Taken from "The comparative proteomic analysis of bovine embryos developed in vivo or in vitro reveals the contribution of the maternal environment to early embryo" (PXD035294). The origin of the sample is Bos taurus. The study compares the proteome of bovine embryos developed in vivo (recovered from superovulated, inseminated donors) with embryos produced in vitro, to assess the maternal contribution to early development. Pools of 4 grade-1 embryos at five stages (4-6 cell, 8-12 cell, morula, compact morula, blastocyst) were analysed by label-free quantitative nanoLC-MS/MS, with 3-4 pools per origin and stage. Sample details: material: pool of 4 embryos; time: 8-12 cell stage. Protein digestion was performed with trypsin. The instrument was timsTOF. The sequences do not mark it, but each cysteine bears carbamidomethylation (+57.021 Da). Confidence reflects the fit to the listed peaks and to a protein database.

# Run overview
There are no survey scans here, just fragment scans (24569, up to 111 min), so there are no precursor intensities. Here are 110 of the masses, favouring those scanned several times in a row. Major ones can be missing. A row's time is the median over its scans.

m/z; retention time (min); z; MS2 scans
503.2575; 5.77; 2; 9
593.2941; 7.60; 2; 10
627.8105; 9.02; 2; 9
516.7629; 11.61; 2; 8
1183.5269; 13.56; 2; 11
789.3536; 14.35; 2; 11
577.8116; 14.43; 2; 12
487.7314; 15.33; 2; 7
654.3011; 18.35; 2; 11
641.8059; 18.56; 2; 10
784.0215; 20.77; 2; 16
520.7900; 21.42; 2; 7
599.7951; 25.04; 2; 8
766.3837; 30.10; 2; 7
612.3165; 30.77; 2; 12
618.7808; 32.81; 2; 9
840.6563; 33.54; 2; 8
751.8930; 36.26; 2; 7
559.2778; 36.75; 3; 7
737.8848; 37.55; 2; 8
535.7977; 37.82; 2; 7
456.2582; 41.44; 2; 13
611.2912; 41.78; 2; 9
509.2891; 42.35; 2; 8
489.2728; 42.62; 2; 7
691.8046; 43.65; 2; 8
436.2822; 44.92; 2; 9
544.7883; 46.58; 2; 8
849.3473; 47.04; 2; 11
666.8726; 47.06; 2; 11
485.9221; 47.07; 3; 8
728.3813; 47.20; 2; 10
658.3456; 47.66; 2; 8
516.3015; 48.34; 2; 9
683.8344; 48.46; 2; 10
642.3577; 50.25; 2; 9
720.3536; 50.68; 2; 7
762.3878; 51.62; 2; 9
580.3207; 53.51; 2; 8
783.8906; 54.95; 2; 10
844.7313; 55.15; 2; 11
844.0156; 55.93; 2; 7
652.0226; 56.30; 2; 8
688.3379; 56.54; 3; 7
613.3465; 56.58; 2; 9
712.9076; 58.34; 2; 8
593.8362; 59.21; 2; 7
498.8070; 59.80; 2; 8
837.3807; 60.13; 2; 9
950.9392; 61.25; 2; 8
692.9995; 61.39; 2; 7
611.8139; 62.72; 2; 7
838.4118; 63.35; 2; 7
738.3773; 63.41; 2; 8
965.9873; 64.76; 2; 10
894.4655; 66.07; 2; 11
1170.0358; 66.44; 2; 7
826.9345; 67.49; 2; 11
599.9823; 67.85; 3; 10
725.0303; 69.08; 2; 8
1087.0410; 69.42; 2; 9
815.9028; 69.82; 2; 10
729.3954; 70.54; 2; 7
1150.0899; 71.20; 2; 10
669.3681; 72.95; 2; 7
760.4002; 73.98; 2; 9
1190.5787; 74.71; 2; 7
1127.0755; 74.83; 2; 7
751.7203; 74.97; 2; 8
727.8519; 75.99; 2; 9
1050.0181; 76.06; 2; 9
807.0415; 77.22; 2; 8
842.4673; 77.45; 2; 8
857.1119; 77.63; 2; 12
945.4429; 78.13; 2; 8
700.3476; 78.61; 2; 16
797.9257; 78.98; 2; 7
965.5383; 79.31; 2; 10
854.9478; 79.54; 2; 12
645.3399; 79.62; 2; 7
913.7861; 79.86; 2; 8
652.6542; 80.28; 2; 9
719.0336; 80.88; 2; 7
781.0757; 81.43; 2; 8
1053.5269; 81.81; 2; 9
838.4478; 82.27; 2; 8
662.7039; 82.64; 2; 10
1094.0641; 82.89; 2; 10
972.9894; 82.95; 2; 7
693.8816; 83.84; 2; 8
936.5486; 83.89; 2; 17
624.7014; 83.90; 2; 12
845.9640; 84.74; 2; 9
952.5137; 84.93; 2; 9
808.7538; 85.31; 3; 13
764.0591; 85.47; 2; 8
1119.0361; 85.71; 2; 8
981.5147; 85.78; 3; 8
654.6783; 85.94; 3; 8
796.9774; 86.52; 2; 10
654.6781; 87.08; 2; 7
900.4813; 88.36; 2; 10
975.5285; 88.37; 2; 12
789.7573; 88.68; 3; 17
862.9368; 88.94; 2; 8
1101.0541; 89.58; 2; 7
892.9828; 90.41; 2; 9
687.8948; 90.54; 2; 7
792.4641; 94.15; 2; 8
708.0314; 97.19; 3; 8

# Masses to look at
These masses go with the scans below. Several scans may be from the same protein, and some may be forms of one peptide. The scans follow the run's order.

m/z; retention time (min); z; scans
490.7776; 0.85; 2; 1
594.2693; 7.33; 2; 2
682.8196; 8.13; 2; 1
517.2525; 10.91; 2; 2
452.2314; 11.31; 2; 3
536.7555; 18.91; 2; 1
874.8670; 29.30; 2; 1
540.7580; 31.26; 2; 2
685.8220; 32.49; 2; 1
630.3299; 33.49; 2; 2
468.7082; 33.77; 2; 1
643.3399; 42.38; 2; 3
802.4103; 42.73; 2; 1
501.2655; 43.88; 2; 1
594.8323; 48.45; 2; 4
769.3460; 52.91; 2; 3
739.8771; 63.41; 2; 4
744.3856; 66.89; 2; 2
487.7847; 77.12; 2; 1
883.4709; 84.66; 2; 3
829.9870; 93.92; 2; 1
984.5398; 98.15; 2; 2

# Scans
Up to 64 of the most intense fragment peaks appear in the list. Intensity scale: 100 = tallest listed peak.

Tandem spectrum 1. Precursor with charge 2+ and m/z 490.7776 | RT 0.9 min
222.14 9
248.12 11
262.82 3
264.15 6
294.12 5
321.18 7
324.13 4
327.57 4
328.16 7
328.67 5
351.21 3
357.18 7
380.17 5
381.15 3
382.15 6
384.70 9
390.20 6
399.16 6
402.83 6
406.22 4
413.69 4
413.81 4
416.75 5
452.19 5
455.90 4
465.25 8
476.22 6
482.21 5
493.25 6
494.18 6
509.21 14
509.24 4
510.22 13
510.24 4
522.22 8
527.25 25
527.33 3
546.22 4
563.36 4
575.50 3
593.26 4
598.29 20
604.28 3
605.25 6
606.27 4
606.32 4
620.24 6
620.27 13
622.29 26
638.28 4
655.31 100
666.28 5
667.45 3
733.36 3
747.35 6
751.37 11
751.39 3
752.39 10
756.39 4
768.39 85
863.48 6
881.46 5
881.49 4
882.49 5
What each peak is: [(328.16, "y6^2"), (384.70, "y7^2"), (390.20, "y3"), (509.24, "y4-H2O"), (510.22, "y4-NH3"), (527.25, "y4"), (598.29, "y5"), (638.28, "y6-NH3"), (655.31, "y6"), (751.37, "y7-NH3"), (768.39, "y7"), (863.48, "y8-H2O"), (881.49, "y8")]
First choice: VILGAHNEK
Confidence: very strong, 99%

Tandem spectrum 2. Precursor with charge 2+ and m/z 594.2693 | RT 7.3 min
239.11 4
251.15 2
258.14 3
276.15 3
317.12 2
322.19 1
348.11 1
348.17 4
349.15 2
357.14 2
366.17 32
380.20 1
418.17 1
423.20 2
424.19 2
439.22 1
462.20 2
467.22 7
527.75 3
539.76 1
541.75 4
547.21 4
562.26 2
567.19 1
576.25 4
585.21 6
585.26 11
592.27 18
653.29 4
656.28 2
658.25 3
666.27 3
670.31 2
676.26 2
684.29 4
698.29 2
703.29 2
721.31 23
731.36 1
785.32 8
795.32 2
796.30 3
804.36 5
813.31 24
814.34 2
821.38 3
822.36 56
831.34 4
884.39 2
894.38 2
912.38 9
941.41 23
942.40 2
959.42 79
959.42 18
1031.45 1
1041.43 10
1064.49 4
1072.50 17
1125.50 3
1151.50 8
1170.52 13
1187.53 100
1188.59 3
What each peak is: [(239.11, "internal HT"), (258.14, "y2-H2O"), (276.15, "y2"), (317.12, "internal GCV"), (348.17, "b3-H2O"), (366.17, "b3"), (467.22, "b4"), (527.75, "y9-H2O^2"), (585.26, "p-H2O^2"), (592.27, "y5"), (653.29, "b6"), (721.31, "y6"), (785.32, "a7"), (804.36, "y7-H2O"), (813.31, "b7"), (822.36, "y7"), (884.39, "a8"), (894.38, "b8-H2O"), (912.38, "b8"), (941.41, "y8-H2O"), (942.40, "y8-NH3"), (959.42, "y8"), (1041.43, "b9"), (1072.50, "y9"), (1187.53, "p")]
First choice: DIHTEGCVEK
Confidence: very strong, 99%

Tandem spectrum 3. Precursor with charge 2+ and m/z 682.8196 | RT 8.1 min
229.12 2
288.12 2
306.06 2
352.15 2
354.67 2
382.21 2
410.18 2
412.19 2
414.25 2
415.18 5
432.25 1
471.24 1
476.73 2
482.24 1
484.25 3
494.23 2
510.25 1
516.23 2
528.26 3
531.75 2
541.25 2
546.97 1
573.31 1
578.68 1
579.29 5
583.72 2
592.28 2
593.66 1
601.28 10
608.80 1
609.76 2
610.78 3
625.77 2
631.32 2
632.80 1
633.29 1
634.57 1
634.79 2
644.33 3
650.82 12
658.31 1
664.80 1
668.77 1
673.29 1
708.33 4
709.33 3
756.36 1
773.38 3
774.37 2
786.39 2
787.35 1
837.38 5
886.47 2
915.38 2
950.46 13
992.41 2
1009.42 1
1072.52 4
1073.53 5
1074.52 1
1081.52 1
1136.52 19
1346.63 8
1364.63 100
What each peak is: [(229.12, "b2"), (354.67, "y5^2"), (410.18, "y6-H2O^2"), (414.25, "y3-H2O"), (415.18, "b4"), (432.25, "y3"), (510.25, "b5-H2O"), (528.26, "b5"), (531.75, "y8-NH3^2"), (579.29, "y4"), (601.28, "y10-CH4SO^2"), (609.76, "b10^2"), (633.29, "y10^2"), (644.33, "y5-CH4SO"), (650.82, "p-CH4SO^2"), (708.33, "y5"), (773.38, "y6-CH4SO"), (837.38, "y6"), (915.38, "b8-H2O"), (950.46, "y7"), (1136.52, "y9"), (1364.63, "p")]
First choice: VEGELEEM(ox)ERK
Confidence: very strong, 99%

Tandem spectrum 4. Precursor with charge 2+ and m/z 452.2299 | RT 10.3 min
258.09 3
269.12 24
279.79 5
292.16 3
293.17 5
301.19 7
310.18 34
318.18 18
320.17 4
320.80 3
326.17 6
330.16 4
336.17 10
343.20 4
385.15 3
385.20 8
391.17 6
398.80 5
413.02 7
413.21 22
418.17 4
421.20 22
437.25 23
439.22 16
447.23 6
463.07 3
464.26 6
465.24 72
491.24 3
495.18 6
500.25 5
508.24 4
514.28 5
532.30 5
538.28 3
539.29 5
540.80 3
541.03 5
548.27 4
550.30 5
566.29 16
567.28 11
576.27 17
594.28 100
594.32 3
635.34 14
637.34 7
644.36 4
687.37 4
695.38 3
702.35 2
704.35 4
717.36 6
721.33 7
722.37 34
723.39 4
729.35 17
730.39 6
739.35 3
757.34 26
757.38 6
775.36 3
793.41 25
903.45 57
What each peak is: none
First choice: unknown

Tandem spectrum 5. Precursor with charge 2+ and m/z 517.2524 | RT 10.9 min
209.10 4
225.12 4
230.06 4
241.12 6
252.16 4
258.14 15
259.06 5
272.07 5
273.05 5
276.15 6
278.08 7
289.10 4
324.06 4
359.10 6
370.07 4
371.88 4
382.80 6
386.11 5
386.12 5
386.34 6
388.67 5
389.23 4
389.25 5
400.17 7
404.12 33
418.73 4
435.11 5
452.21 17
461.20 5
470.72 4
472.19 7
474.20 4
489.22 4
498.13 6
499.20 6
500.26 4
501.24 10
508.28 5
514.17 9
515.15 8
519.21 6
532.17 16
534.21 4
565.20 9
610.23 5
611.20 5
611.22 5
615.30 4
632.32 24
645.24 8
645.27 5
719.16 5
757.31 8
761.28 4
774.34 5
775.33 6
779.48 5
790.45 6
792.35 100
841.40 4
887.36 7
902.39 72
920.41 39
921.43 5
What each peak is: [(225.12, "b2-NH3"), (258.14, "y2-H2O"), (276.15, "y2"), (386.11, "internal CNE-H2O"), (389.25, "y3"), (404.12, "internal CNE"), (452.21, "y7-NH3^2"), (499.20, "b4-NH3"), (500.26, "y4-H2O"), (501.24, "y4-NH3"), (615.30, "y5-NH3"), (632.32, "y5"), (645.27, "b5"), (774.34, "y6-H2O"), (775.33, "y6-NH3"), (792.35, "y6"), (902.39, "y7-H2O"), (920.41, "y7")]
First choice: IQCNELEK
Confidence: very strong, 99%

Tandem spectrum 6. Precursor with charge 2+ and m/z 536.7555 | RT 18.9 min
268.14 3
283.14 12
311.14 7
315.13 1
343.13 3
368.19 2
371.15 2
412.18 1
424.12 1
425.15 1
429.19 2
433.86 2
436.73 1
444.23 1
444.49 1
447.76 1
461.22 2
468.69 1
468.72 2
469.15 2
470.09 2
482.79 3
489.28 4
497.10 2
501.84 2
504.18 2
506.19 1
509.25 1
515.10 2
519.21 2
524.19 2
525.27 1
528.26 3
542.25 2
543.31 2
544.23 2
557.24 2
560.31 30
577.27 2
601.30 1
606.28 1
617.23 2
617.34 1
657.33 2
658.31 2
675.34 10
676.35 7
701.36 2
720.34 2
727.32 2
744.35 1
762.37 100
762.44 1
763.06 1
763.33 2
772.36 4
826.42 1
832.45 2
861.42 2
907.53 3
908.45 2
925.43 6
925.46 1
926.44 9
What each peak is: [(283.14, "a2"), (311.14, "b2"), (489.28, "y4"), (560.31, "y5"), (657.33, "y6-H2O"), (658.31, "y6-NH3"), (675.34, "y6"), (744.35, "y7-H2O"), (762.37, "y7"), (925.43, "y8")]
First choice: FYSDASVQR
Confidence: very strong, 99%

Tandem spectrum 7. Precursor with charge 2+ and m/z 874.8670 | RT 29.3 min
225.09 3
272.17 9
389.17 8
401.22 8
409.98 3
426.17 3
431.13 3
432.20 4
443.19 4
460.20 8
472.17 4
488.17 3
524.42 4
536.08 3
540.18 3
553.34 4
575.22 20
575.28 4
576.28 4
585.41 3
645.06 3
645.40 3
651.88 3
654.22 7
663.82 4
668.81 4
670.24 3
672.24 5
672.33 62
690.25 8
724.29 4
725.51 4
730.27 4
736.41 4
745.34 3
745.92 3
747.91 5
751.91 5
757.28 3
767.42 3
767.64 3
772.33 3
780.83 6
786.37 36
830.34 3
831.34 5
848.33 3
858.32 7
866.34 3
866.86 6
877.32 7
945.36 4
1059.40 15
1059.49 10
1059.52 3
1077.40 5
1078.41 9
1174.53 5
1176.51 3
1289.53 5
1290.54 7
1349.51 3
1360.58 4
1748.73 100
What each peak is: [(272.17, "y2"), (389.17, "b4"), (401.22, "y3"), (460.20, "b5"), (575.22, "b6"), (575.28, "y5"), (672.24, "b7-H2O"), (672.33, "y6"), (690.25, "b7"), (772.33, "y14-NH3^2"), (780.83, "y14^2"), (786.37, "y7"), (831.34, "y15^2"), (858.32, "b8-H2O"), (866.34, "p-NH3^2"), (945.36, "b9-H2O"), (1059.40, "b10-H2O"), (1059.49, "y9"), (1077.40, "b10"), (1174.53, "y10"), (1289.53, "y11"), (1290.54, "y11 iso1"), (1360.58, "y12"), (1748.73, "p")]
First choice: STAEADDWSNPSSEPR
Confidence: very strong, 99%

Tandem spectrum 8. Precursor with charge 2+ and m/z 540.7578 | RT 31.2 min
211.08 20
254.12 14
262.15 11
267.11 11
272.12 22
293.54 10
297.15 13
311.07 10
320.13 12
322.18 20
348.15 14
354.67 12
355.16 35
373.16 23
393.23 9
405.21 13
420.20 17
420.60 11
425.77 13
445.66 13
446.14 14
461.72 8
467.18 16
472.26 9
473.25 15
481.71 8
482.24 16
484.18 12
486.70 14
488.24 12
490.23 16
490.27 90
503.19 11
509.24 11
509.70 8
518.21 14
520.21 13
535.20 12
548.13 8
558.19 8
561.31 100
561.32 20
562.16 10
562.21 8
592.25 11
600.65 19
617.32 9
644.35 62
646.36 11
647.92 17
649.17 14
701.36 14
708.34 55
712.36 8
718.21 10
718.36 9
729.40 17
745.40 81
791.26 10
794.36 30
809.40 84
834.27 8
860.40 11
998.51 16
What each peak is: [(272.12, "b3"), (320.13, "internal TM(ox)A"), (322.18, "y2"), (348.15, "internal VTM(ox)"), (354.67, "y6^2"), (355.16, "b4-H2O"), (393.23, "y3"), (405.21, "y7^2"), (473.25, "y4-NH3"), (490.27, "y4"), (520.21, "b5"), (561.31, "y5"), (708.34, "y6"), (745.40, "y7-CH4SO"), (809.40, "y7")]
First choice: DGVTM(ox)APAFR
Confidence: very strong, 99%

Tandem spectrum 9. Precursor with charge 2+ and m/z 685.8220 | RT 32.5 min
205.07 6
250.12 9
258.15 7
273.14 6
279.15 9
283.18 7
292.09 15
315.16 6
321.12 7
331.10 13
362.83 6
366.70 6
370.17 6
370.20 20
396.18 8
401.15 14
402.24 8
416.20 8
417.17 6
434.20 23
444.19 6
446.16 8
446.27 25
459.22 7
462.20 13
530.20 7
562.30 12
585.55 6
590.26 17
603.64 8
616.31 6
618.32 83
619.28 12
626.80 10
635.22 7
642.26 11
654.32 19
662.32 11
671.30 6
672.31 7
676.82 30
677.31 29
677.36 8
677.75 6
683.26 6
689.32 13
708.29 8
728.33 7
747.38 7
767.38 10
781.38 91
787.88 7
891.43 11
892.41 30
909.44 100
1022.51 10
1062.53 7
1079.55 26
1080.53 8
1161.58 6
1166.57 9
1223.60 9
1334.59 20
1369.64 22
What each peak is: [(205.07, "b2"), (258.15, "internal SGI"), (292.09, "b3"), (331.10, "b4-H2O"), (444.19, "b5-H2O"), (446.27, "y4"), (462.20, "b5"), (590.26, "b6"), (618.32, "y6"), (676.82, "p-H2O^2"), (677.31, "p-NH3^2"), (689.32, "b7-CH4SO"), (781.38, "y7"), (891.43, "y8-H2O"), (892.41, "y8-NH3"), (909.44, "y8"), (1022.51, "y9"), (1062.53, "y10-NH3"), (1079.55, "y10"), (1166.57, "y11"), (1223.60, "y12")]
First choice: M(ox)GSGIQYGDASLR
Confidence: very strong, 99%

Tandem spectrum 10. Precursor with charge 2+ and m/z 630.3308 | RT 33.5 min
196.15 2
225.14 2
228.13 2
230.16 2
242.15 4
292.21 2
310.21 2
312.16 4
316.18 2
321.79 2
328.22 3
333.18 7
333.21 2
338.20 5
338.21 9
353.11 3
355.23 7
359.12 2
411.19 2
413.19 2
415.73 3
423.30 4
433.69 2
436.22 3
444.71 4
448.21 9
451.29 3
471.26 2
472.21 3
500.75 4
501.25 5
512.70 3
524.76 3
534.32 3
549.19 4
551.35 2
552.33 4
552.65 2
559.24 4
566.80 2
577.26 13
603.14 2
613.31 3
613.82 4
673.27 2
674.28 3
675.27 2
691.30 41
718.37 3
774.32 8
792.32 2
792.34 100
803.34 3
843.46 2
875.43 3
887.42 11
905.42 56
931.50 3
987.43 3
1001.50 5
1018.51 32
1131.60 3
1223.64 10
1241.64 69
What each peak is: [(242.15, "b2"), (310.21, "internal LLT-H2O"), (328.22, "internal LLT"), (333.18, "y3"), (338.21, "b3-NH3"), (355.23, "b3"), (444.71, "y8-NH3^2"), (448.21, "y4"), (451.29, "b4-NH3"), (500.75, "y9-H2O^2"), (501.25, "y9-NH3^2"), (551.35, "b5-H2O"), (552.33, "b5-NH3"), (559.24, "y5-H2O"), (577.26, "y5"), (674.28, "y6-NH3"), (691.30, "y6"), (774.32, "y7-H2O"), (792.34, "y7"), (887.42, "y8-H2O"), (905.42, "y8"), (1001.50, "y9-NH3"), (1018.51, "y9"), (1131.60, "y10")]
First choice: QLLLTNEDASR
Confidence: very strong, 99%

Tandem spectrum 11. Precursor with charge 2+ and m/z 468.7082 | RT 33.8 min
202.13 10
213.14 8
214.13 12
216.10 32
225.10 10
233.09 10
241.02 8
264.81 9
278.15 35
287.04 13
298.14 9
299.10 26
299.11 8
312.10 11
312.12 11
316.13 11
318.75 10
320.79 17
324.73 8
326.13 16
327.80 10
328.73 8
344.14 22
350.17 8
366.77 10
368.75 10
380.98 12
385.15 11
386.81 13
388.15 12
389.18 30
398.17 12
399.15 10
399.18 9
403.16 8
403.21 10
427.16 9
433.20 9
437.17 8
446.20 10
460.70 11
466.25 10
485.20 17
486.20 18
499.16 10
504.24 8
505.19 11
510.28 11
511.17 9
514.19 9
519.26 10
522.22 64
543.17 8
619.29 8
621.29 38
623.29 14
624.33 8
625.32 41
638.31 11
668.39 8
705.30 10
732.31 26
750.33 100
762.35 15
What each peak is: [(278.15, "y2"), (316.13, "b2"), (326.13, "internal EVD-H2O"), (344.14, "internal EVD"), (389.18, "y3-H2O"), (505.19, "y4-NH3"), (522.22, "y4"), (621.29, "y5"), (732.31, "y6-H2O"), (750.33, "y6")]
First choice: WEVDEMK
Confidence: very strong, 99%

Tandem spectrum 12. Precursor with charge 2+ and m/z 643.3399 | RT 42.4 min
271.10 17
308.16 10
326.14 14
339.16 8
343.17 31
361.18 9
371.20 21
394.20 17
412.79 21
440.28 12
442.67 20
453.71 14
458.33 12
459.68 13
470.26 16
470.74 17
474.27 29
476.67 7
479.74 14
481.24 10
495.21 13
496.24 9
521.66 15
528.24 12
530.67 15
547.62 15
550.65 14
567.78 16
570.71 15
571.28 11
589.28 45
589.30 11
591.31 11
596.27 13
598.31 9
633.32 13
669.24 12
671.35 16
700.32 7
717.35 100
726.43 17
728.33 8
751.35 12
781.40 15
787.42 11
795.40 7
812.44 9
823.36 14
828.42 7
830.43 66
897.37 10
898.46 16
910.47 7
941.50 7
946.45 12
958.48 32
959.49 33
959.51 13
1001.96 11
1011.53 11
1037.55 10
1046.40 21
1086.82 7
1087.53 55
What each peak is: [(343.17, "y3-H2O"), (361.18, "y3"), (470.74, "y8-H2O^2"), (474.27, "y4"), (479.74, "y8^2"), (571.28, "y5-H2O"), (589.30, "y5"), (700.32, "y6-NH3"), (717.35, "y6"), (795.40, "b7-NH3"), (812.44, "y7-H2O"), (830.43, "y7"), (958.48, "y8"), (959.49, "y8 iso1"), (1087.53, "y9")]
First choice: VVEQLQDLEGR
Confidence: very strong, 99%

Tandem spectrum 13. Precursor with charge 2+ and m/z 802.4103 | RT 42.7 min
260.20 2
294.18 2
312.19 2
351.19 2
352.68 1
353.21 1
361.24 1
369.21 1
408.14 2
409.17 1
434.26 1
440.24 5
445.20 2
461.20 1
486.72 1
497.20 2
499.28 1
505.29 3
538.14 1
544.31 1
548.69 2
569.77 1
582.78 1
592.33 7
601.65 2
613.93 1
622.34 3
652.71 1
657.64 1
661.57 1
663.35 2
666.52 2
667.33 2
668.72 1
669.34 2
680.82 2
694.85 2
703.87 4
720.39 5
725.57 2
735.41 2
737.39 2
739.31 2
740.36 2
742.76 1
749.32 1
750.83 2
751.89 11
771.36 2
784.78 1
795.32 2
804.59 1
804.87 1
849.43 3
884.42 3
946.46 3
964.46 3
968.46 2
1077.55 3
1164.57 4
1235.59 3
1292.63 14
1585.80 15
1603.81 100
What each peak is: [(260.20, "y2"), (294.18, "b3-H2O"), (312.19, "b3"), (361.24, "y3"), (369.21, "b4"), (440.24, "b5"), (505.29, "y5"), (592.33, "y6"), (694.85, "y14-NH3^2"), (720.39, "y7"), (737.39, "b8-H2O"), (751.89, "y15^2"), (849.43, "y8"), (884.42, "b9"), (946.46, "y9-H2O"), (964.46, "y9"), (1077.55, "y10"), (1164.57, "y11"), (1235.59, "y12"), (1292.63, "y13"), (1603.81, "p")]
First choice: TPLGASLDEQSGSTLK
Confidence: very strong, 99%

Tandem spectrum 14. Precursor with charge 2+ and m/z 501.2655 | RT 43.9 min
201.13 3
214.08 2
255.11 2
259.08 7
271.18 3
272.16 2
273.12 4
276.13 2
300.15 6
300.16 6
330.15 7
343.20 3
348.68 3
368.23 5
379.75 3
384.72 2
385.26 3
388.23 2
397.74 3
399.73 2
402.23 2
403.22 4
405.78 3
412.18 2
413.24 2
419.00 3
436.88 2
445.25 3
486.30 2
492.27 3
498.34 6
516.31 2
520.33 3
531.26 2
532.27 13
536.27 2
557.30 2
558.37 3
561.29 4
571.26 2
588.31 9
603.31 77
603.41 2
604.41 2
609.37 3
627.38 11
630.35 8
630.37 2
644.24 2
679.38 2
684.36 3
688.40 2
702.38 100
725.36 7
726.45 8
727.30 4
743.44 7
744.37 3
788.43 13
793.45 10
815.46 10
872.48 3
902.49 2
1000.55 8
What each peak is: [(272.16, "a3"), (273.12, "y2-NH3"), (300.15, "b3"), (403.22, "y3"), (413.24, "internal IVAE"), (532.27, "y4"), (603.31, "y5"), (684.36, "y6-H2O"), (702.38, "y6"), (815.46, "y7")]
First choice: DAIVAELDR
Confidence: very strong, 99%

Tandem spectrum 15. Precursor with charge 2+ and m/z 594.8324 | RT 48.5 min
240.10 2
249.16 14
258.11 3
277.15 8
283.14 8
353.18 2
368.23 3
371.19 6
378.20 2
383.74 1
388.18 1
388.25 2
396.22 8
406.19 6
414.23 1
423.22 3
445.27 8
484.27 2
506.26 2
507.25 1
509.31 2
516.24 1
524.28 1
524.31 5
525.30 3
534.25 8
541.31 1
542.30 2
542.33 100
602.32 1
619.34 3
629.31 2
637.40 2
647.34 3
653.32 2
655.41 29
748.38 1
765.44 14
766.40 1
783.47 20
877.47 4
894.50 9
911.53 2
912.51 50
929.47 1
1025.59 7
What each peak is: [(240.10, "internal EQ-H2O"), (249.16, "a2"), (258.11, "internal EQ"), (277.15, "b2"), (283.14, "internal PGQ"), (353.18, "internal LEQ-H2O"), (371.19, "internal LEQ"), (378.20, "a3"), (388.18, "b3-H2O"), (388.25, "y3"), (396.22, "internal QLPG"), (406.19, "b3"), (445.27, "y4"), (506.26, "a4"), (516.24, "b4-H2O"), (525.30, "y5-NH3"), (534.25, "b4"), (542.33, "y5"), (619.34, "a5"), (647.34, "b5"), (655.41, "y6"), (783.47, "y7"), (894.50, "y8-H2O"), (912.51, "y8"), (929.47, "b8"), (1025.59, "y9")]
First choice: YLEQLPGQLK
Confidence: very strong, 99%

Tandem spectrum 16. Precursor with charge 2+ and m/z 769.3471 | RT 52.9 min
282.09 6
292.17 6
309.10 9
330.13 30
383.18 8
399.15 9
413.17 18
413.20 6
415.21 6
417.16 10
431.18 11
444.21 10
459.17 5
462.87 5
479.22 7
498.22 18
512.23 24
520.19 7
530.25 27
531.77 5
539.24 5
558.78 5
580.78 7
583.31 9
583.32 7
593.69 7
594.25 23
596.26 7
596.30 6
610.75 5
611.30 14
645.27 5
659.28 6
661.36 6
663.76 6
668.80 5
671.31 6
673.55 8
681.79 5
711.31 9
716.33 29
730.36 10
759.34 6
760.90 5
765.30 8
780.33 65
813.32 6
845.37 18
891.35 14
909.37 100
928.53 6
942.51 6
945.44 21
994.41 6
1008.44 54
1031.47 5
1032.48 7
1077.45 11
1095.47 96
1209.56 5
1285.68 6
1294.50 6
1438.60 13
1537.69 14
What each peak is: [(330.13, "b3"), (415.21, "internal DLSV"), (431.18, "internal DDLS"), (479.22, "y5"), (512.23, "b5-H2O"), (520.19, "internal WDAM(ox)"), (530.25, "b5"), (539.24, "y10-H2O^2"), (594.25, "y6"), (611.30, "b6-H2O"), (711.31, "y13-NH3^2"), (716.33, "y7-CH4SO"), (780.33, "y7"), (845.37, "y8-CH4SO"), (891.35, "y8-H2O"), (909.37, "y8"), (1008.44, "y9"), (1031.47, "y10-CH4SO"), (1077.45, "y10-H2O"), (1095.47, "y10"), (1438.60, "y13")]
First choice: VDDLSVEWDAM(ox)GGK
Confidence: very strong, 99%

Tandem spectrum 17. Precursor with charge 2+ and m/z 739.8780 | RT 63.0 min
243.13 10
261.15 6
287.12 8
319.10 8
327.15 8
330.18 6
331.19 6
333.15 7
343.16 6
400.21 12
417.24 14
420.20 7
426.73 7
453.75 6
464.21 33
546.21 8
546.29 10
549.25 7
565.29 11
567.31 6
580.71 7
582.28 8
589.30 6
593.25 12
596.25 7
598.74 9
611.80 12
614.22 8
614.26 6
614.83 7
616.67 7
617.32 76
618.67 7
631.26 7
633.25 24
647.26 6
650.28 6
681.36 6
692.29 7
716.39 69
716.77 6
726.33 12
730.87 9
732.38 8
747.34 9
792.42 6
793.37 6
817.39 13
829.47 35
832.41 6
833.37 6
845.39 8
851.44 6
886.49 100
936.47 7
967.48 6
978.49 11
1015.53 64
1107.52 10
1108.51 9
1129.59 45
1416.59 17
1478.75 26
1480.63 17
What each peak is: [(400.21, "y3-NH3"), (417.24, "y3"), (464.21, "b4"), (546.29, "y4"), (565.29, "y10^2"), (593.25, "b5"), (614.83, "y11^2"), (617.32, "y5"), (633.25, "b6-NH3"), (650.28, "b6"), (716.39, "y6"), (730.87, "p-H2O^2"), (829.47, "y7"), (845.39, "b8-NH3"), (886.49, "y8"), (1015.53, "y9"), (1129.59, "y10")]
First choice: YSVNEGLVAEIER
Confidence: very strong, 99%

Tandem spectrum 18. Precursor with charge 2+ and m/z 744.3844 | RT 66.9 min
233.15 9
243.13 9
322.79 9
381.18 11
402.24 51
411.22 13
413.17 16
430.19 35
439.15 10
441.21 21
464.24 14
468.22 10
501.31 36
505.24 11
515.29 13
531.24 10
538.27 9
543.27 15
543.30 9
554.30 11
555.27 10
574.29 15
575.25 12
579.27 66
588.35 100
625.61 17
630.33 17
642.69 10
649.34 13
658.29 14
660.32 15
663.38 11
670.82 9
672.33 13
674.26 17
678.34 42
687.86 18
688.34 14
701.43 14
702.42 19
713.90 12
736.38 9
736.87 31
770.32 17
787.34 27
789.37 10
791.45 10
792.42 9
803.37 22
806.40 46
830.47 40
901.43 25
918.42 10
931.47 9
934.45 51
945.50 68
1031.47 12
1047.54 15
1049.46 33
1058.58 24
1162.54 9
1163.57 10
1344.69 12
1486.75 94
What each peak is: [(402.24, "y4"), (413.17, "b4-NH3"), (430.19, "b4"), (464.24, "y9-H2O^2"), (501.31, "y5"), (543.27, "b5"), (588.35, "y6"), (630.33, "y12^2"), (658.29, "b6"), (701.43, "y7"), (770.32, "b7-NH3"), (787.34, "b7"), (830.47, "y8"), (945.50, "y9"), (1058.58, "y10")]
First choice: IDSNLDELSVGLGR
Confidence: very strong, 99%

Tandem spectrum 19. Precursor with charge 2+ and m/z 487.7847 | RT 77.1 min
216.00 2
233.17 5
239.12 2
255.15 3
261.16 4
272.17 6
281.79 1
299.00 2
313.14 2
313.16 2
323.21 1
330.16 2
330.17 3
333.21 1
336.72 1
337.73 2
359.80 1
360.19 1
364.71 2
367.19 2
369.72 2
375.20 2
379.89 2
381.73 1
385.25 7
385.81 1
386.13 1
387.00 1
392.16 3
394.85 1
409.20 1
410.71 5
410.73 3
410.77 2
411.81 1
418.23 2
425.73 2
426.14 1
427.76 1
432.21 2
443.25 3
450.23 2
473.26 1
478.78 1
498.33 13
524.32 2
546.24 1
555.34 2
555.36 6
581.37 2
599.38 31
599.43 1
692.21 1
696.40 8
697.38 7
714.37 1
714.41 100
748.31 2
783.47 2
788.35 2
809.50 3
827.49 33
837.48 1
What each peak is: [(233.17, "a2"), (255.15, "y2-NH3"), (261.16, "b2"), (272.17, "y2"), (330.16, "internal LDT"), (385.25, "y3"), (443.25, "internal LDTI"), (478.78, "p-H2O^2"), (498.33, "y4"), (581.37, "y5-H2O"), (599.38, "y5"), (696.40, "y6-H2O"), (697.38, "y6-NH3"), (714.41, "y6"), (827.49, "y7")]
First choice: FLDTILPR
Confidence: very strong, 99%

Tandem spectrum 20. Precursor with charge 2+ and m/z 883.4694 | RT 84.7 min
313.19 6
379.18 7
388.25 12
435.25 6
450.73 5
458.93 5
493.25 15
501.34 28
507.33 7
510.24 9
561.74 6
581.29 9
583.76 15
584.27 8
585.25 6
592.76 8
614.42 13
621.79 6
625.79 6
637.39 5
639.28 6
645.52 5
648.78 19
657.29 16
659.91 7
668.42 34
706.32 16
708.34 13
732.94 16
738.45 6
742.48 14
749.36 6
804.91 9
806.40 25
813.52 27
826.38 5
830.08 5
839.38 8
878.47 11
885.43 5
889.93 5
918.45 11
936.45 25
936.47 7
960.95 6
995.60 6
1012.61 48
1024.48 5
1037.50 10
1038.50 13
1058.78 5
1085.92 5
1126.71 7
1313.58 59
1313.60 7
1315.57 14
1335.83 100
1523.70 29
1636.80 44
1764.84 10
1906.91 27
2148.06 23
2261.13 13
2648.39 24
What each peak is: none
First choice: not identified

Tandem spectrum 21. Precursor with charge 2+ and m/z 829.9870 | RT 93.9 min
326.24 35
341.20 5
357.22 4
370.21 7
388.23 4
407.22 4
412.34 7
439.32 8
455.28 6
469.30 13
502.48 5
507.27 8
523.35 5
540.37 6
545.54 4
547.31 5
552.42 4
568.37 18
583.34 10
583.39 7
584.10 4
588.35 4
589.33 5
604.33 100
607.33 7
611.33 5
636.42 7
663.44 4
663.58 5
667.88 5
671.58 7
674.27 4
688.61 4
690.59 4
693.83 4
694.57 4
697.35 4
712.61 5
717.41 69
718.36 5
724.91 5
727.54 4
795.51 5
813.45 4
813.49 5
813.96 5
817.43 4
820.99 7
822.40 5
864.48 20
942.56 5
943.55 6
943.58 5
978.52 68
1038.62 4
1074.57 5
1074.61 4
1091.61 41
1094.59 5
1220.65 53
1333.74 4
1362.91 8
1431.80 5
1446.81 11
What each peak is: [(326.24, "b3"), (439.32, "b4"), (455.28, "internal VLLE"), (469.30, "internal LLEL"), (507.27, "y5"), (540.37, "a5"), (568.37, "b5"), (604.33, "y6"), (663.44, "b6-H2O"), (717.41, "y7"), (820.99, "p-H2O^2"), (864.48, "y8"), (942.56, "b8"), (978.52, "y9"), (1038.62, "b9-NH3"), (1074.57, "y10-NH3"), (1091.61, "y10"), (1220.65, "y11"), (1333.74, "y12"), (1446.81, "y13")]
First choice: LVLLELNFLPTTGTK
Confidence: very strong, 99%

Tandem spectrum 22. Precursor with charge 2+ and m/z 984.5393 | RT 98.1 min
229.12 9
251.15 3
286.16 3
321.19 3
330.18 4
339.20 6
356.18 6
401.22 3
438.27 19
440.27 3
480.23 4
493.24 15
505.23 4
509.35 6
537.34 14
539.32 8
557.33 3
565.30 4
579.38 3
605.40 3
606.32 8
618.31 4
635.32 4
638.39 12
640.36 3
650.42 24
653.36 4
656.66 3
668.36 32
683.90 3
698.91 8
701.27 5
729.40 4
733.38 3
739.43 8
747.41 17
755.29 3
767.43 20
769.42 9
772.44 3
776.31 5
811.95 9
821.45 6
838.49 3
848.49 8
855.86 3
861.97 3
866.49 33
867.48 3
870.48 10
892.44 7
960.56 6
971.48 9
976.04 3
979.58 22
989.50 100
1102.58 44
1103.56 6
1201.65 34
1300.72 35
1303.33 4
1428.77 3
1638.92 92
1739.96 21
What each peak is: none
First choice: no peptide assigned

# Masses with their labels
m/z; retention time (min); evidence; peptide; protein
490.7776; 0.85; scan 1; VILGAHNEK; PLG
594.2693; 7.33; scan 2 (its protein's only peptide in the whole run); DIHTEGCVEK; CD63 (rests on one peptide)
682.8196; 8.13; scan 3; VEGELEEM(ox)ERK; MYH10
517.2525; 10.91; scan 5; IQCNELEK; SFXN4
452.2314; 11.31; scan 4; unassigned; -
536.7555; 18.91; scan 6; FYSDASVQR; TLL2
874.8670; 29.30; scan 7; STAEADDWSNPSSEPR; PDK3
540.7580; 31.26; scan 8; DGVTM(ox)APAFR; FSD1
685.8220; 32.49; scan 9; M(ox)GSGIQYGDASLR; RAB4B
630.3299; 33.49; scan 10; QLLLTNEDASR; SFXN4
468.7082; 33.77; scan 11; WEVDEMK; CANX
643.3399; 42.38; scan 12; VVEQLQDLEGR; EIF3G
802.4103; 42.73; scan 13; TPLGASLDEQSGSTLK; ITPRID2
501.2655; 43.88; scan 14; DAIVAELDR; COPE
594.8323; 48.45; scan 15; YLEQLPGQLK; GSTM3
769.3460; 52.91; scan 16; VDDLSVEWDAM(ox)GGK; FSD1
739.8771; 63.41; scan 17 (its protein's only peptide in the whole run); YSVNEGLVAEIER; NEDD1 (rests on one peptide)
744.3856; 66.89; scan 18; IDSNLDELSVGLGR; SNAP29
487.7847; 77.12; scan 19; FLDTILPR; TLL2
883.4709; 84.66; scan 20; unassigned; -
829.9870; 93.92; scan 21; LVLLELNFLPTTGTK; PSMD8
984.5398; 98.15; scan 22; unassigned; -

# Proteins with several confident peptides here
- Scans 5 and 10: 2 peptides of Sideroflexin-4 (SFXN4, Q3T0M2). These scans cover residues 43-53 and 289-296 of its 313 residues.
- Scans 6 and 19: 2 peptides of Metalloendopeptidase (TLL2, F1MF35). These scans cover residues 316-323 and 875-883 of its 1020 residues.
- Scans 8 and 16: 2 peptides of Fibronectin type III and SPRY domain-containing protein 1 (FSD1, Q05B84). These scans cover residues 122-131 and 283-296 of its 496 residues.